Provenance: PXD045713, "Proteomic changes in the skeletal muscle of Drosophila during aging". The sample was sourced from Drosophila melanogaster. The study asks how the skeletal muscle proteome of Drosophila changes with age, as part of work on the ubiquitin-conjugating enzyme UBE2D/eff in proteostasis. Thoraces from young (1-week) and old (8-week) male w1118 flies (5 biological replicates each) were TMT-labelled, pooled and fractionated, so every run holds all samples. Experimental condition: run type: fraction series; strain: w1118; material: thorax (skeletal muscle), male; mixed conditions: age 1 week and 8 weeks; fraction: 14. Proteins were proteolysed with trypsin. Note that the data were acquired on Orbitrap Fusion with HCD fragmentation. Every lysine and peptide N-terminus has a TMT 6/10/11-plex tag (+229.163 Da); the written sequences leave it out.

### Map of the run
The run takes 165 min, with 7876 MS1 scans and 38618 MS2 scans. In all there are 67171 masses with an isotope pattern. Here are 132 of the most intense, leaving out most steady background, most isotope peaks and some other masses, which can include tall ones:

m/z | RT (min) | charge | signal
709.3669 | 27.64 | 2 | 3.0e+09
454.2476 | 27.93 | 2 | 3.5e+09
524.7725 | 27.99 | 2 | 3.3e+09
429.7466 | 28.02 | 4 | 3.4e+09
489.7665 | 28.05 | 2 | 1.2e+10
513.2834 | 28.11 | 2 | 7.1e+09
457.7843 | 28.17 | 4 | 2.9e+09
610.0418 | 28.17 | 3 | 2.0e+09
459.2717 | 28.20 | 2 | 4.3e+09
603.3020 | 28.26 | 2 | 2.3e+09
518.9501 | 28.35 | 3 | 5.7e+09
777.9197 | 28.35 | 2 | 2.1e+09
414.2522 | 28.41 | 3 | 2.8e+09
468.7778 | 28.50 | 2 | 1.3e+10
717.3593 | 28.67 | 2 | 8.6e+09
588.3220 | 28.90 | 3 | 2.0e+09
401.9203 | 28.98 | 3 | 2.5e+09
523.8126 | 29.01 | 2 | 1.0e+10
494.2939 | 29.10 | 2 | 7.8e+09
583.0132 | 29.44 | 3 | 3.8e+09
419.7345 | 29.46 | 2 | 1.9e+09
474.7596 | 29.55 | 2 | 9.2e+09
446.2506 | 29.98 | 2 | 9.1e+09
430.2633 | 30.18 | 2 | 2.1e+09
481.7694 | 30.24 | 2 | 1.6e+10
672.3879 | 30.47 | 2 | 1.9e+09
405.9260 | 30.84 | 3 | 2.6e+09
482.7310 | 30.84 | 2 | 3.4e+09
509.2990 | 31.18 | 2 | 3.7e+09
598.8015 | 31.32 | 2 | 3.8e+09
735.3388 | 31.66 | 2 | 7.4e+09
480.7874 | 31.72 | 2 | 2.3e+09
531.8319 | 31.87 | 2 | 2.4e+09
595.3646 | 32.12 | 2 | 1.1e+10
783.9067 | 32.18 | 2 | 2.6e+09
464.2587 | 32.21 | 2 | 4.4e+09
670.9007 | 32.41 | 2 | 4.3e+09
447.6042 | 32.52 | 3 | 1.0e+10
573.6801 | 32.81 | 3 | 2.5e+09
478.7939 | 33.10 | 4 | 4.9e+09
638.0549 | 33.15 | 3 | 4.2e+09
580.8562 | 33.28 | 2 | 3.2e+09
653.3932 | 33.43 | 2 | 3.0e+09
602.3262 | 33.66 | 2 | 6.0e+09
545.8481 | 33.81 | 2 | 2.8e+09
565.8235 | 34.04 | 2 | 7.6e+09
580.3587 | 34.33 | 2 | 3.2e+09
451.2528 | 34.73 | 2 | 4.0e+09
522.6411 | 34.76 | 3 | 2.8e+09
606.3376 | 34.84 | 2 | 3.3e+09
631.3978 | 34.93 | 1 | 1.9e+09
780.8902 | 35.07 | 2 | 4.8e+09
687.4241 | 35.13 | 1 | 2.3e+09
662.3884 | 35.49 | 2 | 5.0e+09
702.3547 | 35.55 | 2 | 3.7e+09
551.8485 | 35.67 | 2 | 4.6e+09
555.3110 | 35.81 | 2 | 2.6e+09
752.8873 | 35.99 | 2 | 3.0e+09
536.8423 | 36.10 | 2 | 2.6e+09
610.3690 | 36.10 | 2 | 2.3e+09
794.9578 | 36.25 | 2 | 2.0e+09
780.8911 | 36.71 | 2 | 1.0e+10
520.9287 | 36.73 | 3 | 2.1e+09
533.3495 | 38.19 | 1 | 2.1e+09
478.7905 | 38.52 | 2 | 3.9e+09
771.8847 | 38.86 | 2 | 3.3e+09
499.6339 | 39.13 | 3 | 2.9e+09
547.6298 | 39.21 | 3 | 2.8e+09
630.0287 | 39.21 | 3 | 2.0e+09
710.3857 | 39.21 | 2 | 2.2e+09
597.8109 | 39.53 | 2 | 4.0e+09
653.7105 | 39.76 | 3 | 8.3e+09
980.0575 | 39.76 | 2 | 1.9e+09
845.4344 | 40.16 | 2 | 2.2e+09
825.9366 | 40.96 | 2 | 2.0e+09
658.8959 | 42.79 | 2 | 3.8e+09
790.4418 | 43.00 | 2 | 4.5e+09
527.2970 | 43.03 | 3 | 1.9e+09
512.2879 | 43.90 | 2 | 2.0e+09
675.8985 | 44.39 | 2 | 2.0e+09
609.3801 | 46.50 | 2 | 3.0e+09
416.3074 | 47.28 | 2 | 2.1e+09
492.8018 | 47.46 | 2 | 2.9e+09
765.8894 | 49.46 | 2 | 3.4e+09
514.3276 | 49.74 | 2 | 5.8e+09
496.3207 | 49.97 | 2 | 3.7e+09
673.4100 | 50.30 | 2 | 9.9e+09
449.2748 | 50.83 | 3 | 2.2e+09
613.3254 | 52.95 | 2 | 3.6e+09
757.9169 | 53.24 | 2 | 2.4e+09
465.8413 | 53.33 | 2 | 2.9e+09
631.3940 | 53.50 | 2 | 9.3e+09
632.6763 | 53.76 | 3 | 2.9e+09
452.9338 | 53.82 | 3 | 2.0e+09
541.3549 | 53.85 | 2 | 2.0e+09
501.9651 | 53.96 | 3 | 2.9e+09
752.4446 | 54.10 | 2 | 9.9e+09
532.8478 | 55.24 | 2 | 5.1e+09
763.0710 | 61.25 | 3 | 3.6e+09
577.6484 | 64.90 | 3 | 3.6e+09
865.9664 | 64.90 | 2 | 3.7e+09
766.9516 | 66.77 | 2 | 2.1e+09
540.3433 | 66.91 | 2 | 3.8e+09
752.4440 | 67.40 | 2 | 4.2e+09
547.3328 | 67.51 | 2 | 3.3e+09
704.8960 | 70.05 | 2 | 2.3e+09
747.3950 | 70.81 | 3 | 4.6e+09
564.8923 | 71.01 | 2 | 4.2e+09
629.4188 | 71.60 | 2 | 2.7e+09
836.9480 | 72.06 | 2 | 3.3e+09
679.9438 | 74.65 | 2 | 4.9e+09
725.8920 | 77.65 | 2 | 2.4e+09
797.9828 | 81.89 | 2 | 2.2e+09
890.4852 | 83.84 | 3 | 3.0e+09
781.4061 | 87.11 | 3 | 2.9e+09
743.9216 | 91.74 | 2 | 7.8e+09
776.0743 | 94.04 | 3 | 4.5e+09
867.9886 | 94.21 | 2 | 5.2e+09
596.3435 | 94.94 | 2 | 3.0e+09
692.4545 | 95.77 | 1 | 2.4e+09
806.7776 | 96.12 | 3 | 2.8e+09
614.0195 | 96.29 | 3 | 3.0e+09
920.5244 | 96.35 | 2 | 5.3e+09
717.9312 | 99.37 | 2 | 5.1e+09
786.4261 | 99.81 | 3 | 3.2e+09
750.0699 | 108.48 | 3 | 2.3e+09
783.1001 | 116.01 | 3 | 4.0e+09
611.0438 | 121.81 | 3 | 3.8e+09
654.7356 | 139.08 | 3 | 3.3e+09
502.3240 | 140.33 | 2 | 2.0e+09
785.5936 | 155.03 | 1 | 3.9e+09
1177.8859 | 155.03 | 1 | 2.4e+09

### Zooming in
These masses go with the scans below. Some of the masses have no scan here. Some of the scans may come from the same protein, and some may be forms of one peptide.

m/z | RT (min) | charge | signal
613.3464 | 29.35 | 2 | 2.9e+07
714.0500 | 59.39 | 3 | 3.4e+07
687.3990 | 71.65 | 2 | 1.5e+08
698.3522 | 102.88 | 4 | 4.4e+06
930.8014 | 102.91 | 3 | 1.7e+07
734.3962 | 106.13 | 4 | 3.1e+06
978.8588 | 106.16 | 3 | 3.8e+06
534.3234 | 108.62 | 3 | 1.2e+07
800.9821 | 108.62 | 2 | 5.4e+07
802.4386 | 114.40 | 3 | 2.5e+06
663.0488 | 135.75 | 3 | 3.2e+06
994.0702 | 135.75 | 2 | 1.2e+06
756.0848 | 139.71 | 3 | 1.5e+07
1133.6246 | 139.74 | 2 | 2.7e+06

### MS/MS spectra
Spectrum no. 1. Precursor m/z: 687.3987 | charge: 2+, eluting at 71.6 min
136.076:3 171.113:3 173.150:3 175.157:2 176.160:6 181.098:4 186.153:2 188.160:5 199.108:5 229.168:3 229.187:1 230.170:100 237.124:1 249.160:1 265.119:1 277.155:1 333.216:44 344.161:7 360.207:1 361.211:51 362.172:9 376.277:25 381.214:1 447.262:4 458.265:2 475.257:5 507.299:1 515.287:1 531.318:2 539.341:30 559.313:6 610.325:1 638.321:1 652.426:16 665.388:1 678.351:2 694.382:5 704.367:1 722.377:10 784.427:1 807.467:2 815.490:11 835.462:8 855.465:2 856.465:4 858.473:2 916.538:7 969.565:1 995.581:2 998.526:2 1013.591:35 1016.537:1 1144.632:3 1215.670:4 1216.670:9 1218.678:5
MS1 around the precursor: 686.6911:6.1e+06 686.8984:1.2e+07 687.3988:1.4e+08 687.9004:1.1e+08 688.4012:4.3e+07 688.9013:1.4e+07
Annotated peaks:
y1 +K: 376.28
y2 +Y: 539.34
y3 +L: 652.43
y4 +Y: 815.49
y5 +T: 916.54
y6 +P: 1013.59
y6 2+: 507.30
b1 +M: 361.21
b2 +P: 458.27
b3 +T: 559.31
b4 +Y: 722.38
b5 +L: 835.46
b6 +Y: 998.53
y6-H2O: 995.58
b4-H2O: 704.37
a1: 333.22
a3: 531.32
a4: 694.38
a5: 807.47
internal PT-CO: 171.11
internal PT-H2O: 181.10
internal PT: 199.11
internal TY-CO: 237.12
internal YL-CO: 249.16
internal TY: 265.12
internal YL: 277.16
internal PTY-H2O: 344.16
internal PTY: 362.17
internal PTYL: 475.26
internal PTYLY: 638.32
imm. Y: 136.08
intact tag: 230.17
Matches:
1. MPTYLYK (almost certain, 99%)

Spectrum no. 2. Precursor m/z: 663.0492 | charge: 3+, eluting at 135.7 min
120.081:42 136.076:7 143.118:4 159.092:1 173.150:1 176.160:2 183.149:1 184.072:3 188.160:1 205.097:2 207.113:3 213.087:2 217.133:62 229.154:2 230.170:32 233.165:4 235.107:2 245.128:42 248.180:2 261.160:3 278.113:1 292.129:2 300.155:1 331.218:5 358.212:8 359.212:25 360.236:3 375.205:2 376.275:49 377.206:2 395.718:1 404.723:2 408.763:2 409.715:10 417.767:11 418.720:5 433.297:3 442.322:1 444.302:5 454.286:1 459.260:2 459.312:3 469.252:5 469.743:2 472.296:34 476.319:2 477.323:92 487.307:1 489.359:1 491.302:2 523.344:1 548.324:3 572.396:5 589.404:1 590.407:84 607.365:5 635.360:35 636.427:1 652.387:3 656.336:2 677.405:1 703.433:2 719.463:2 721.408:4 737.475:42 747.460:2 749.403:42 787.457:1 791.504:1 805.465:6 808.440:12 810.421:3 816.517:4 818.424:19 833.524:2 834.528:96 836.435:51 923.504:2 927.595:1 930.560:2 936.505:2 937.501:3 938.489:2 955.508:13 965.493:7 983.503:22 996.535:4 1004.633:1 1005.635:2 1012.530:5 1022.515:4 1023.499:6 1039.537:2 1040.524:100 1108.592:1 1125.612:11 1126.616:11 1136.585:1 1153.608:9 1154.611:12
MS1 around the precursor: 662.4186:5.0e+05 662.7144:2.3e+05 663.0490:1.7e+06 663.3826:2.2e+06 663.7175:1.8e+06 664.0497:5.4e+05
Annotated peaks:
y1 +K: 376.28
y2 +T: 477.32
y3 +L: 590.41
y4 +F: 737.48
y5 +P: 834.53
y5 2+: 417.77
y7 +GI: 1004.63
b1 +E: 359.21
b2 +L: 472.30
b3 +Y: 635.36
b4 +N: 749.40
b5 +S: 836.44
b6 +F: 983.50
b7 +G: 1040.52
b8 +I: 1153.61
y2-H2O: 459.31
y3-H2O: 572.40
y4-H2O: 719.46
y4-H2O 2+: 360.24
y5-H2O: 816.52
y5-H2O 2+: 408.76
b2-H2O: 454.29
b5-H2O: 818.42
b6-H2O: 965.49
b7-H2O: 1022.52
b7-NH3: 1023.50
b8-NH3: 1136.59
a1: 331.22
a2: 444.30
a3: 607.37
a4: 721.41
a5: 808.44
a6: 955.51
a7: 1012.53
a8: 1125.61
internal FG: 205.10
internal SF-CO: 207.11
internal PF-CO: 217.13
internal FL-CO: 233.17
internal SF: 235.11
internal PF: 245.13
internal FL: 261.16
internal YN: 278.11
internal SFG: 292.13
internal IPF: 358.21
internal PFLT: 459.26
imm. F: 120.08
imm. Y: 136.08
intact tag: 230.17
a8 iso1: 1126.62
b8 iso1: 1154.61
Matches:
1. ELYNSFGIPFLTK (almost certain, 99%)

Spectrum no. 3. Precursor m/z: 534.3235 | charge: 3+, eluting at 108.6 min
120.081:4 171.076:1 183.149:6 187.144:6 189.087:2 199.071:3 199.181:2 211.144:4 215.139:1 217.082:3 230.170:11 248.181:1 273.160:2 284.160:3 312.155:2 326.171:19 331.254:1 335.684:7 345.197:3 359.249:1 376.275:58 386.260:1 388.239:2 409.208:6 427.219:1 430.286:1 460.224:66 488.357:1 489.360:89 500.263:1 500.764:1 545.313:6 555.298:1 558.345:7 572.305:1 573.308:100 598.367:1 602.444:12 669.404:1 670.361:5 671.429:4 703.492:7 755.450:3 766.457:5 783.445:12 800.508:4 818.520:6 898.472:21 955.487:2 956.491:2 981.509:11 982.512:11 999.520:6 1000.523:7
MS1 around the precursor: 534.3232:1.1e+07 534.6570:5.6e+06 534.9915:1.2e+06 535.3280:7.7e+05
Annotated peaks:
y1 +K: 376.28
y2 +L: 489.36
y3 +L: 602.44
y4 +T: 703.49
y5 +D: 818.52
b1 +D: 345.20
b2 +D: 460.22
b3 +I: 573.31
b4 +P: 670.36
b5 +L: 783.45
b6 +D: 898.47
b7 +T: 999.52
y1-NH3: 359.25
y5-H2O: 800.51
b3-H2O: 555.30
b7-H2O: 981.51
a3: 545.31
a5: 755.45
internal IP-CO: 183.15
internal TL-CO: 187.14
internal DT-CO: 189.09
internal DT-H2O: 199.07
internal IP: 211.14
internal TL: 215.14
internal DT: 217.08
internal DIP: 326.17
internal PLDT: 427.22
intact tag: 230.17
b7-H2O iso1: 982.51
b7 iso1: 1000.52
Matches:
1. DDIPLDTLLK (almost certain, 99%)

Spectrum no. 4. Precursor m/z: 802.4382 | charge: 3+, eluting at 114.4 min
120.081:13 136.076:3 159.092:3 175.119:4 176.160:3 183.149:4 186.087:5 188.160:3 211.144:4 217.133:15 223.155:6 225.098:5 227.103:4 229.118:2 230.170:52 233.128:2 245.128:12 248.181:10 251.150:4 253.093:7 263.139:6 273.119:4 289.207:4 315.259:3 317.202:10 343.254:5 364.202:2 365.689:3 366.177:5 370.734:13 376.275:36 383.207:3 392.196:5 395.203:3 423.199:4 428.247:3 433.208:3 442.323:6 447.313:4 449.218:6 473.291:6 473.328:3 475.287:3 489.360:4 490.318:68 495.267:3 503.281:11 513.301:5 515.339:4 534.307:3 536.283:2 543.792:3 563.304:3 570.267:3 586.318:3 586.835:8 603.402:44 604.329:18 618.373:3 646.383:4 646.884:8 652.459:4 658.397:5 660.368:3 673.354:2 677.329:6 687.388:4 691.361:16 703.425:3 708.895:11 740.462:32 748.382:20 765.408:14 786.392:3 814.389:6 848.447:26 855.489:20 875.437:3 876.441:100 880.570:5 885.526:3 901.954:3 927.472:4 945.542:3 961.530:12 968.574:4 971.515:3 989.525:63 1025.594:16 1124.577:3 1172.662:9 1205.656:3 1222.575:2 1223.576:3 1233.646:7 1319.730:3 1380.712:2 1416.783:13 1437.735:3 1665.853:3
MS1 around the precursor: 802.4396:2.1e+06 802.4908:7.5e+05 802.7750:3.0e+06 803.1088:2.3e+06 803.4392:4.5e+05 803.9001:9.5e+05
Annotated peaks:
y1 +K: 376.28
y2 +N: 490.32
y3 +I: 603.40
y4 +H: 740.46
y4 2+: 370.73
y5 +D: 855.49
y5 2+: 428.25
y6 +L: 968.57
y7 +G: 1025.59
y7 2+: 513.30
y8 +F: 1172.66
y8 2+: 586.84
y9 +F: 1319.73
y9 2+: 660.37
y10 +P: 1416.78
y10 2+: 708.90
b1 +S: 317.20
b2 +W: 503.28
b3 +T: 604.33
b4 +S: 691.36
b5 +G: 748.38
b6 +Q: 876.44
b7 +L: 989.53
b9 +PF: 1233.65
b10 +F: 1380.71
b11 +G: 1437.74
b13 +LD: 1665.85
b14 2+ +H: 901.95
y2-NH3: 473.29
b3-H2O: 586.32
b4-H2O: 673.35
b7-H2O: 971.52
a1: 289.21
a2: 475.29
a6: 848.45
a7: 961.53
a9: 1205.66
internal LP-CO: 183.15
internal GQ: 186.09
internal LP: 211.14
internal PF-CO: 217.13
internal HI-CO: 223.16
internal DH-CO: 225.10
internal LD: 229.12
internal PF: 245.13
internal HI: 251.15
internal DH: 253.09
internal SGQ: 273.12
internal LDH: 366.18
internal PFF: 392.20
internal GLDH: 423.20
internal FGLD: 433.21
internal PFFG: 449.22
internal PFFGLD: 677.33
imm. F: 120.08
imm. W: 159.09
intact tag: 230.17
Matches:
1. SWTSGQLPFFGLDHINK (almost certain, 99%)

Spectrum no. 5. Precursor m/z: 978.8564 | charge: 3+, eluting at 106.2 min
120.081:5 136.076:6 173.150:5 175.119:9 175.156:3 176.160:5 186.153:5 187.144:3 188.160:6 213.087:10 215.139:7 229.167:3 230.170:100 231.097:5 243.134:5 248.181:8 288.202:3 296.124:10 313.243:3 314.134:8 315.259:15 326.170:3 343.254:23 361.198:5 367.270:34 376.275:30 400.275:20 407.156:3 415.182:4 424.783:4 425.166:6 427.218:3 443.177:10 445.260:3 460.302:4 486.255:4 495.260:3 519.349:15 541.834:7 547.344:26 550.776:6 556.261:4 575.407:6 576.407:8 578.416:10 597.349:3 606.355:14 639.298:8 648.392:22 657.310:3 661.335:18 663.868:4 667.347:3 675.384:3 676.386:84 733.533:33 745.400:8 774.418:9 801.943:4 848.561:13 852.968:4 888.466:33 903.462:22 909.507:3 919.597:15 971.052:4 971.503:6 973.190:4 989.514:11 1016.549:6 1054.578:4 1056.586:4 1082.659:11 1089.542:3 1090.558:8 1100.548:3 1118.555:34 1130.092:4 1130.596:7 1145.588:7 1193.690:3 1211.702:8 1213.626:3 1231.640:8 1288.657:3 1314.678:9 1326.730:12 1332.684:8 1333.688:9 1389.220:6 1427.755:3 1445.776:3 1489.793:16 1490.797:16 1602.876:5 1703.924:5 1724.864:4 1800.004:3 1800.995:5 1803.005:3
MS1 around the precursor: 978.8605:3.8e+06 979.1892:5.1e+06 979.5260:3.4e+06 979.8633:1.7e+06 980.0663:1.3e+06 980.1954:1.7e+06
Annotated peaks:
y1 +K: 376.28
y2 +K: 733.53
y2 2+: 367.27
y3 +D: 848.56
y3 2+: 424.78
y4 +A: 919.60
y4 2+: 460.30
y5 +Y: 1082.66
y5 2+: 541.83
y6 +E: 1211.70
y6 2+: 606.36
y7 +D: 1326.73
y7 2+: 663.87
y8 +Y: 1489.79
y8 2+: 745.40
y9 +I: 1602.88
y9 2+: 801.94
y10 +T: 1703.92
y15 2+: 1130.09
b1 +L: 343.25
b2 +G: 400.28
b3 +F: 547.34
b4 +E: 676.39
b6 +PD: 888.47
b7 +T: 989.51
b8 +E: 1118.56
b9 +L: 1231.64
b10 +T: 1332.68
b11 +I: 1445.78
y6-H2O: 1193.69
y6-H2O 2+: 597.35
b7-H2O: 971.50
b8-H2O: 1100.55
b9-H2O: 1213.63
b10-H2O: 1314.68
b11-H2O: 1427.76
a1: 315.26
a3: 519.35
a4: 648.39
a8: 1090.56
precursor-NH3 3+: 973.19
internal LT-CO: 187.14
internal PD: 213.09
internal LT: 215.14
internal TE: 231.10
internal EL: 243.13
internal PDT-H2O: 296.12
internal PDT: 314.13
internal EPDT: 443.18
internal PDTEL: 556.26
internal PDTELT: 657.31
imm. F: 120.08
imm. Y: 136.08
intact tag: 230.17
y15 2+ iso1: 1130.60
b10 iso1: 1333.69
y8 iso1: 1490.80
Matches:
1. LGFEPDTELTIYDEYADKK (almost certain, 99%)

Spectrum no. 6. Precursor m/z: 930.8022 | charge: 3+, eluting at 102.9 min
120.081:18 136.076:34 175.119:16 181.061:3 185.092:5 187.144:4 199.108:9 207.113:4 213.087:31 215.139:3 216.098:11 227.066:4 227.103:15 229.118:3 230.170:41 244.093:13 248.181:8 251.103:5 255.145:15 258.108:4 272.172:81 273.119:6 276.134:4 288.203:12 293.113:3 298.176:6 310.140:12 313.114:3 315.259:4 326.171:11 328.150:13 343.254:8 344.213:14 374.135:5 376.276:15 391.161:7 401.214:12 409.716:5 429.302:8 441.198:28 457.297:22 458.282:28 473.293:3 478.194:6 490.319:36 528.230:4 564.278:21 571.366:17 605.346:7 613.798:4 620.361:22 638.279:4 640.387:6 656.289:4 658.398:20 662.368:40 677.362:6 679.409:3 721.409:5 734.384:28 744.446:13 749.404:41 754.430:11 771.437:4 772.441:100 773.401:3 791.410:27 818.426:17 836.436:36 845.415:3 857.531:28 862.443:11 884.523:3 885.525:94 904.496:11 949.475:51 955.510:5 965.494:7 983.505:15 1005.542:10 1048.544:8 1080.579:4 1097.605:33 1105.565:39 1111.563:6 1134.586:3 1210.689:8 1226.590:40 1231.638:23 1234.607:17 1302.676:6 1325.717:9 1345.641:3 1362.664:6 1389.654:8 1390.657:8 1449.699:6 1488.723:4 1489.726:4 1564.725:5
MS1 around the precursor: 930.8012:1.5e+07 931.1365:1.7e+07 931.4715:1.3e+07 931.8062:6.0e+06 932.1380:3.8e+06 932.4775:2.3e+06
Annotated peaks:
y1 +K: 376.28
y2 +N: 490.32
y3 +D: 605.35
y4 +G: 662.37
y5 +E: 791.41
y6 +L: 904.50
y7 +T: 1005.54
y8 +E: 1134.59
y9 +P: 1231.64
y10 +A: 1302.68
b1 +N: 344.21
b2 +I: 457.30
b3 +Y: 620.36
b4 +E: 749.40
b5 +S: 836.44
b6 +F: 983.51
b7 +Q: 1111.56
b8 +D: 1226.59
b9 +Y: 1389.65
b10 +V: 1488.72
y2-NH3: 473.29
y5-H2O: 773.40
b5-H2O: 818.43
b6-H2O: 965.49
a2: 429.30
a4: 721.41
a6: 955.51
internal PET-H2O: 310.14
internal PET: 328.15
internal FQD: 391.16
internal SFQD: 478.19
imm. F: 120.08
imm. Y: 136.08
intact tag: 230.17
b9 iso1: 1390.66
b10 iso1: 1489.73
Matches:
1. NIYESFQDYVAPETLEGDNK (almost certain, 99%)

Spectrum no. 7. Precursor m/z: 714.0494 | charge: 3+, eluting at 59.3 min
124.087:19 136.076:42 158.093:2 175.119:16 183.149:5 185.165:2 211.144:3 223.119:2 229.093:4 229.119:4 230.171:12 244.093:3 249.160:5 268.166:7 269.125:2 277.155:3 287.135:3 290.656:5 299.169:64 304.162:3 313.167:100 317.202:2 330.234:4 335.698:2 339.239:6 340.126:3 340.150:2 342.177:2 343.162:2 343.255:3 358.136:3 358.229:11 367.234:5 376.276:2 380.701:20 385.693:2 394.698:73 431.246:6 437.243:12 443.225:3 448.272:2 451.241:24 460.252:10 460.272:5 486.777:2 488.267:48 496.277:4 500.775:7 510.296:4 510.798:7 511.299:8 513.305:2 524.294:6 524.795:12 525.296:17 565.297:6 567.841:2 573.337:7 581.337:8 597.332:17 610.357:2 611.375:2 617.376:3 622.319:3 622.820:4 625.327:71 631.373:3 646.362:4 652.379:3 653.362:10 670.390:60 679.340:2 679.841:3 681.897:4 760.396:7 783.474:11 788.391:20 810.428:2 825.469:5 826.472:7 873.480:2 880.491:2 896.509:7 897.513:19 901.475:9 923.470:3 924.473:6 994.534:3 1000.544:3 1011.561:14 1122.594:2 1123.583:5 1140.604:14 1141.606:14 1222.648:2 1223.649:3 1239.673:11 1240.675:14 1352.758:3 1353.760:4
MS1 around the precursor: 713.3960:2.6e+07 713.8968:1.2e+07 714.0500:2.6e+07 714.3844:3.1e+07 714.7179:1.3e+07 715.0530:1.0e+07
Annotated peaks:
y1 +R: 175.12
y2 +E: 304.16
y4 +GV: 460.25
y5 +L: 573.34
y6 +P: 670.39
y6 2+: 335.70
y7 +L: 783.47
y8 +N: 897.51
y9 +N: 1011.56
y10 +E: 1140.60
y11 +V: 1239.67
y12 +I: 1352.76
b1 +S: 317.20
b2 +N: 431.25
b3 +G: 488.27
b4 +H: 625.33
b4 2+: 313.17
b5 +Y: 788.39
b5 2+: 394.70
b6 +I: 901.48
b6 2+: 451.24
b7 +V: 1000.54
b7 2+: 500.78
b8 2+ +E: 565.30
b9 2+ +N: 622.32
b10 2+ +N: 679.34
y1-NH3: 158.09
y2-NH3: 287.14
y4-NH3: 443.23
y6-H2O: 652.38
y6-NH3: 653.36
y8-NH3: 880.49
y9-NH3: 994.53
y10-H2O: 1122.59
y10-NH3: 1123.58
y11-NH3: 1222.65
b5-H2O 2+: 385.69
a3: 460.27
a4: 597.33
a5: 760.40
a6: 873.48
internal LP-CO: 183.15
internal LP: 211.14
internal NN: 229.09
internal VE: 229.12
internal EN: 244.09
internal YI-CO: 249.16
internal PLG: 268.17
internal YI: 277.16
internal ENN-H2O: 340.13
internal NNL: 342.18
internal VEN: 343.16
internal ENN: 358.14
internal PLGV: 367.23
internal PLGVE: 496.28
imm. Y: 136.08
intact tag: 230.17
b9 2+ iso1: 622.82
b10 2+ iso1: 679.84
y10 iso1: 1141.61
y11-NH3 iso1: 1223.65
y11 iso1: 1240.68
y12 iso1: 1353.76
Matches:
1. SNGHYIVENNLPLGVER (almost certain, 99%)

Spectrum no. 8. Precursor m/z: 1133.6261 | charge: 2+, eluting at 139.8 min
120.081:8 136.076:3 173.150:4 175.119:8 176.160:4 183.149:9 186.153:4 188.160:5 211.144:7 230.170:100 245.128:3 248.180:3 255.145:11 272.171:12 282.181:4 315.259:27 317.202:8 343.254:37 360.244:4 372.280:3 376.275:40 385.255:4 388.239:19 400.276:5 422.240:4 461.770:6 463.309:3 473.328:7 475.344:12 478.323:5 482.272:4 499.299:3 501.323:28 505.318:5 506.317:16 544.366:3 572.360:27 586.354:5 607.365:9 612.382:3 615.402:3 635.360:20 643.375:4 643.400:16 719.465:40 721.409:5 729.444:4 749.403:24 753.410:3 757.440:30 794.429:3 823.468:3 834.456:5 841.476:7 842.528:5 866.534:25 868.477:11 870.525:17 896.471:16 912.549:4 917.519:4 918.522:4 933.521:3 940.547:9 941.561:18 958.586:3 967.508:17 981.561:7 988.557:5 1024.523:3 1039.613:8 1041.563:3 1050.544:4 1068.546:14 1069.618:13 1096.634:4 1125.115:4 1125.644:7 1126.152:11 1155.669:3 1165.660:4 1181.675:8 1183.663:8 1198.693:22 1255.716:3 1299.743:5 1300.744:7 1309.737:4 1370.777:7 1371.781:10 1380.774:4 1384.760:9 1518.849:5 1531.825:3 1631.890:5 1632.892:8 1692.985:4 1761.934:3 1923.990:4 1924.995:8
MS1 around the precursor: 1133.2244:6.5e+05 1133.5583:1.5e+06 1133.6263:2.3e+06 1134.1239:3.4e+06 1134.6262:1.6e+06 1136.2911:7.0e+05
Annotated peaks:
y1 +R: 175.12
y2 +P: 272.17
y3 +L: 385.26
y4 +N: 499.30
y5 +L: 612.38
y8 +GTF: 917.52
y9 +A: 988.56
y11 +PL: 1198.69
y12 +T: 1299.74
y13 +A: 1370.78
y15 +NF: 1631.89
y17 +YE: 1923.99
b1 +I: 343.25
b2 +Y: 506.32
b3 +E: 635.36
b4 +N: 749.40
b5 +F: 896.47
b6 +A: 967.51
b7 +T: 1068.55
y2-NH3: 255.15
y4-NH3: 482.27
y11-NH3: 1181.68
b7-H2O: 1050.54
a1: 315.26
a2: 478.32
a3: 607.37
a4: 721.41
a5: 868.48
precursor-NH3 2+: 1125.12
internal PLA: 282.18
imm. F: 120.08
imm. Y: 136.08
intact tag: 230.17
y8 iso1: 918.52
y12 iso1: 1300.74
y13 iso1: 1371.78
y15 iso1: 1632.89
y17 iso1: 1925.00
Matches:
1. IYENFATPLAGTFLNLPR (almost certain, 99%)

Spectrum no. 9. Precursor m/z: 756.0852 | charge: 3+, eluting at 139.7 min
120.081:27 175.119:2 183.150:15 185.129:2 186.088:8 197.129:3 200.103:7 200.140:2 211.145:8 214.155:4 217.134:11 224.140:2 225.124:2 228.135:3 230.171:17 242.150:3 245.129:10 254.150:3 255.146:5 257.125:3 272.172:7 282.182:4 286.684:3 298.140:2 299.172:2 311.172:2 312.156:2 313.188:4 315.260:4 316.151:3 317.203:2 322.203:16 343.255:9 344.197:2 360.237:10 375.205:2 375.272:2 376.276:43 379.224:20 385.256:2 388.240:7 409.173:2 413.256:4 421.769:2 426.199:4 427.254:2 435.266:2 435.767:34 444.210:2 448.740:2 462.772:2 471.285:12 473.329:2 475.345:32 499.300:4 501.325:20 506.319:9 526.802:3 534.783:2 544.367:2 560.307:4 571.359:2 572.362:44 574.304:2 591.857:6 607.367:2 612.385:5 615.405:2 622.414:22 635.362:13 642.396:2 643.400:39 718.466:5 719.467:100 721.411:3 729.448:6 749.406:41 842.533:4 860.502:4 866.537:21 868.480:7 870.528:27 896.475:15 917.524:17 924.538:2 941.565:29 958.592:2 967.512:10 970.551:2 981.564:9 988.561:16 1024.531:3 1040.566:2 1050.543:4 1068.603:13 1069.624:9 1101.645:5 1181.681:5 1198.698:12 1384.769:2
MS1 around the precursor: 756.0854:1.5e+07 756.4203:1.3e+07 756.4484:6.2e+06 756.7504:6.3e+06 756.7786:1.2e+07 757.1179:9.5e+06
Same neutral mass as scan 8, in a different charge state and at about the same time. Shared peaks include that scan's y1, y2, y3, y4, y5, y8, y9 and y11.
Annotated peaks:
y1 +R: 175.12
y2 +P: 272.17
y3 +L: 385.26
y4 +N: 499.30
y5 +L: 612.39
y7 +TF: 860.50
y8 +G: 917.52
y9 +A: 988.56
y10 +L: 1101.65
y11 +P: 1198.70
b1 +I: 343.26
b2 +Y: 506.32
b3 +E: 635.36
b4 +N: 749.41
b5 +F: 896.48
b6 +A: 967.51
y2-NH3: 255.15
y9-H2O: 970.55
y11-NH3: 1181.68
b7-H2O: 1050.54
a1: 315.26
a3: 607.37
a4: 721.41
a5: 868.48
internal LAG: 242.15
internal PLA: 282.18
internal FLN: 375.21
imm. F: 120.08
intact tag: 230.17
Matches:
1. IYENFATPLAGTFLNLPR (almost certain, 99%)

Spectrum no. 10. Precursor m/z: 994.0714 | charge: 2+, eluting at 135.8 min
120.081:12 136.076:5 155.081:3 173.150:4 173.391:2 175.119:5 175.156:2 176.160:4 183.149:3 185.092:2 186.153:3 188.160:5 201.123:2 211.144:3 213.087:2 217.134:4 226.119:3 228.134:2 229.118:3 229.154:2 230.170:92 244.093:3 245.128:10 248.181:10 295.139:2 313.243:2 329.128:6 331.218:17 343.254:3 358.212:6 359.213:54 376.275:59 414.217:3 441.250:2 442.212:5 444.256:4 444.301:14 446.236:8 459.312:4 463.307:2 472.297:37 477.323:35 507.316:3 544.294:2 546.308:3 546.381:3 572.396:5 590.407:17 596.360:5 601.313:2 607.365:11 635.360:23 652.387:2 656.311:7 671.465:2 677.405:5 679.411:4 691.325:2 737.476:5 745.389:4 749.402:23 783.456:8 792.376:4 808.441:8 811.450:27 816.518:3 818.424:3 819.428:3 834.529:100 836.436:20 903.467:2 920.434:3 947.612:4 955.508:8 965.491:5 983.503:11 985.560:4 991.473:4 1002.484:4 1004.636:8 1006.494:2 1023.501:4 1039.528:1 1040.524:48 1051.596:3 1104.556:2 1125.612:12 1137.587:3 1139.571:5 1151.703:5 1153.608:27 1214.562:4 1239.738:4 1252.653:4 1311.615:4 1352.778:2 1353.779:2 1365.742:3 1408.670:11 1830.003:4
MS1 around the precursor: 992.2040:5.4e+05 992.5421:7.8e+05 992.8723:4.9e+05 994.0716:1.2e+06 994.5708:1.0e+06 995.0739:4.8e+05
The same neutral mass as scan 2, at another charge and at about the same time. Recurring here: scan 2's b7, b8, y1, y2, y3, y4, y5 and y7.
Annotated peaks:
y1 +K: 376.28
y2 +T: 477.32
y3 +L: 590.41
y4 +F: 737.48
y5 +P: 834.53
y6 +I: 947.61
y7 +G: 1004.64
y8 +F: 1151.70
y10 +NS: 1352.78
b1 +E: 359.21
b2 +L: 472.30
b3 +Y: 635.36
b4 +N: 749.40
b5 +S: 836.44
b6 +F: 983.50
b7 +G: 1040.52
b8 +I: 1153.61
y2-H2O: 459.31
y3-H2O: 572.40
y5-H2O: 816.52
b5-H2O: 818.42
b6-H2O: 965.49
b7-NH3: 1023.50
a1: 331.22
a2: 444.30
a3: 607.37
a5: 808.44
a6: 955.51
a8: 1125.61
precursor-NH3 2+: 985.56
internal IP-CO: 183.15
internal IP: 211.14
internal PF-CO: 217.13
internal PF: 245.13
internal IPF: 358.21
imm. F: 120.08
imm. Y: 136.08
intact tag: 230.17
b5-H2O iso1: 819.43
y10 iso1: 1353.78
Matches:
1. ELYNSFGIPFLTK (almost certain, 99%)

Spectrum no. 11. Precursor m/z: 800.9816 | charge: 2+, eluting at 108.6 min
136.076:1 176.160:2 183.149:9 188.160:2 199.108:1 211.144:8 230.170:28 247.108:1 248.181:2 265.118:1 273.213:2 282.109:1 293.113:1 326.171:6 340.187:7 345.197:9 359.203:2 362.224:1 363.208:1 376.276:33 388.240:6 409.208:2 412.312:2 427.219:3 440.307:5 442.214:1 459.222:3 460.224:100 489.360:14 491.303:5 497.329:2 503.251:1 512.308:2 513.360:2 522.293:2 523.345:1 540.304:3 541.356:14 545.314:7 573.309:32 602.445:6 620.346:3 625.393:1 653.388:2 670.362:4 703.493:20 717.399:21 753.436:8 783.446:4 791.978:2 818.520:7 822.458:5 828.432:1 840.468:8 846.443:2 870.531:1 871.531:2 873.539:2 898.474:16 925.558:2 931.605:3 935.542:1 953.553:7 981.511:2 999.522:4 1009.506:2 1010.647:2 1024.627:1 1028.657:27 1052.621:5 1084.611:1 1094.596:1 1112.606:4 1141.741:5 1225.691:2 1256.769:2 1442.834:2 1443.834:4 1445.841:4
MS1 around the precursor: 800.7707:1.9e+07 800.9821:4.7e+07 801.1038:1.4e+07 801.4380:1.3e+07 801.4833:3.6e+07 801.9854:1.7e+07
Same neutral mass as scan 3, at another charge and at about the same time. Recurring here: that scan's b5, b6, b7, y1, y2, y3, y4 and y5.
Annotated peaks:
y1 +K: 376.28
y2 +L: 489.36
y3 +L: 602.45
y4 +T: 703.49
y5 +D: 818.52
y6 +L: 931.61
y7 +P: 1028.66
y8 +I: 1141.74
y9 +D: 1256.77
b1 +D: 345.20
b2 +D: 460.22
b3 +I: 573.31
b4 +P: 670.36
b5 +L: 783.45
b6 +D: 898.47
b7 +T: 999.52
b8 +L: 1112.61
b9 +L: 1225.69
y7-H2O: 1010.65
b2-H2O: 442.21
b7-H2O: 981.51
b8-H2O: 1094.60
a3: 545.31
a8: 1084.61
precursor-H2O 2+: 791.98
internal IP-CO: 183.15
internal IP: 211.14
internal DIP: 326.17
internal PLDT: 427.22
internal PLDTL: 540.30
internal PLDTLL: 653.39
intact tag: 230.17
Matches:
1. DDIPLDTLLK (almost certain, 99%)

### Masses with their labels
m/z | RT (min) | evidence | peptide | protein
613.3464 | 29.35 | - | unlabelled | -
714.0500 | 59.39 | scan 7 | SNGHYIVENNLPLGVER | yellow-c
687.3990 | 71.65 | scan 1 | MPTYLYK | yellow-c
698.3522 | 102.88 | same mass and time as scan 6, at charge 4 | NIYESFQDYVAPETLEGDNK | Usp7
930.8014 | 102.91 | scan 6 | NIYESFQDYVAPETLEGDNK | Usp7
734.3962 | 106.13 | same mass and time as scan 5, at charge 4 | LGFEPDTELTIYDEYADKK | Usp7
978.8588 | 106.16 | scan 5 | LGFEPDTELTIYDEYADKK | Usp7
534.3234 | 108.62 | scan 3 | DDIPLDTLLK | Usp7
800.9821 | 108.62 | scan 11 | DDIPLDTLLK | Usp7
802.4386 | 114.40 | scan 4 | SWTSGQLPFFGLDHINK | Usp7
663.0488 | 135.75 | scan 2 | ELYNSFGIPFLTK | Usp7
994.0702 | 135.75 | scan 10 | ELYNSFGIPFLTK | Usp7
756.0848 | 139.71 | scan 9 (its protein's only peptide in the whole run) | IYENFATPLAGTFLNLPR | IP04672p (Q4V6L7) (rests on one peptide)
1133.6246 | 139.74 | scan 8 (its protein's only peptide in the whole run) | IYENFATPLAGTFLNLPR | IP04672p (Q4V6L7) (rests on one peptide)

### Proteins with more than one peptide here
- Scans 1 and 7: 2 peptides of Protein yellow (yellow-c, Q9VJQ3). These scans cover residues 51-67 and 405-411 of its 438 residues.
- Scans 2, 3, 4, 5, 6, 10 and 11: 5 peptides of Ubiquitin carboxyl-terminal hydrolase 7 (Usp7, Q9VYQ8). These scans cover residues 386-405, 746-764, 978-987, 1029-1041 and 1095-1111 of its 1129 residues.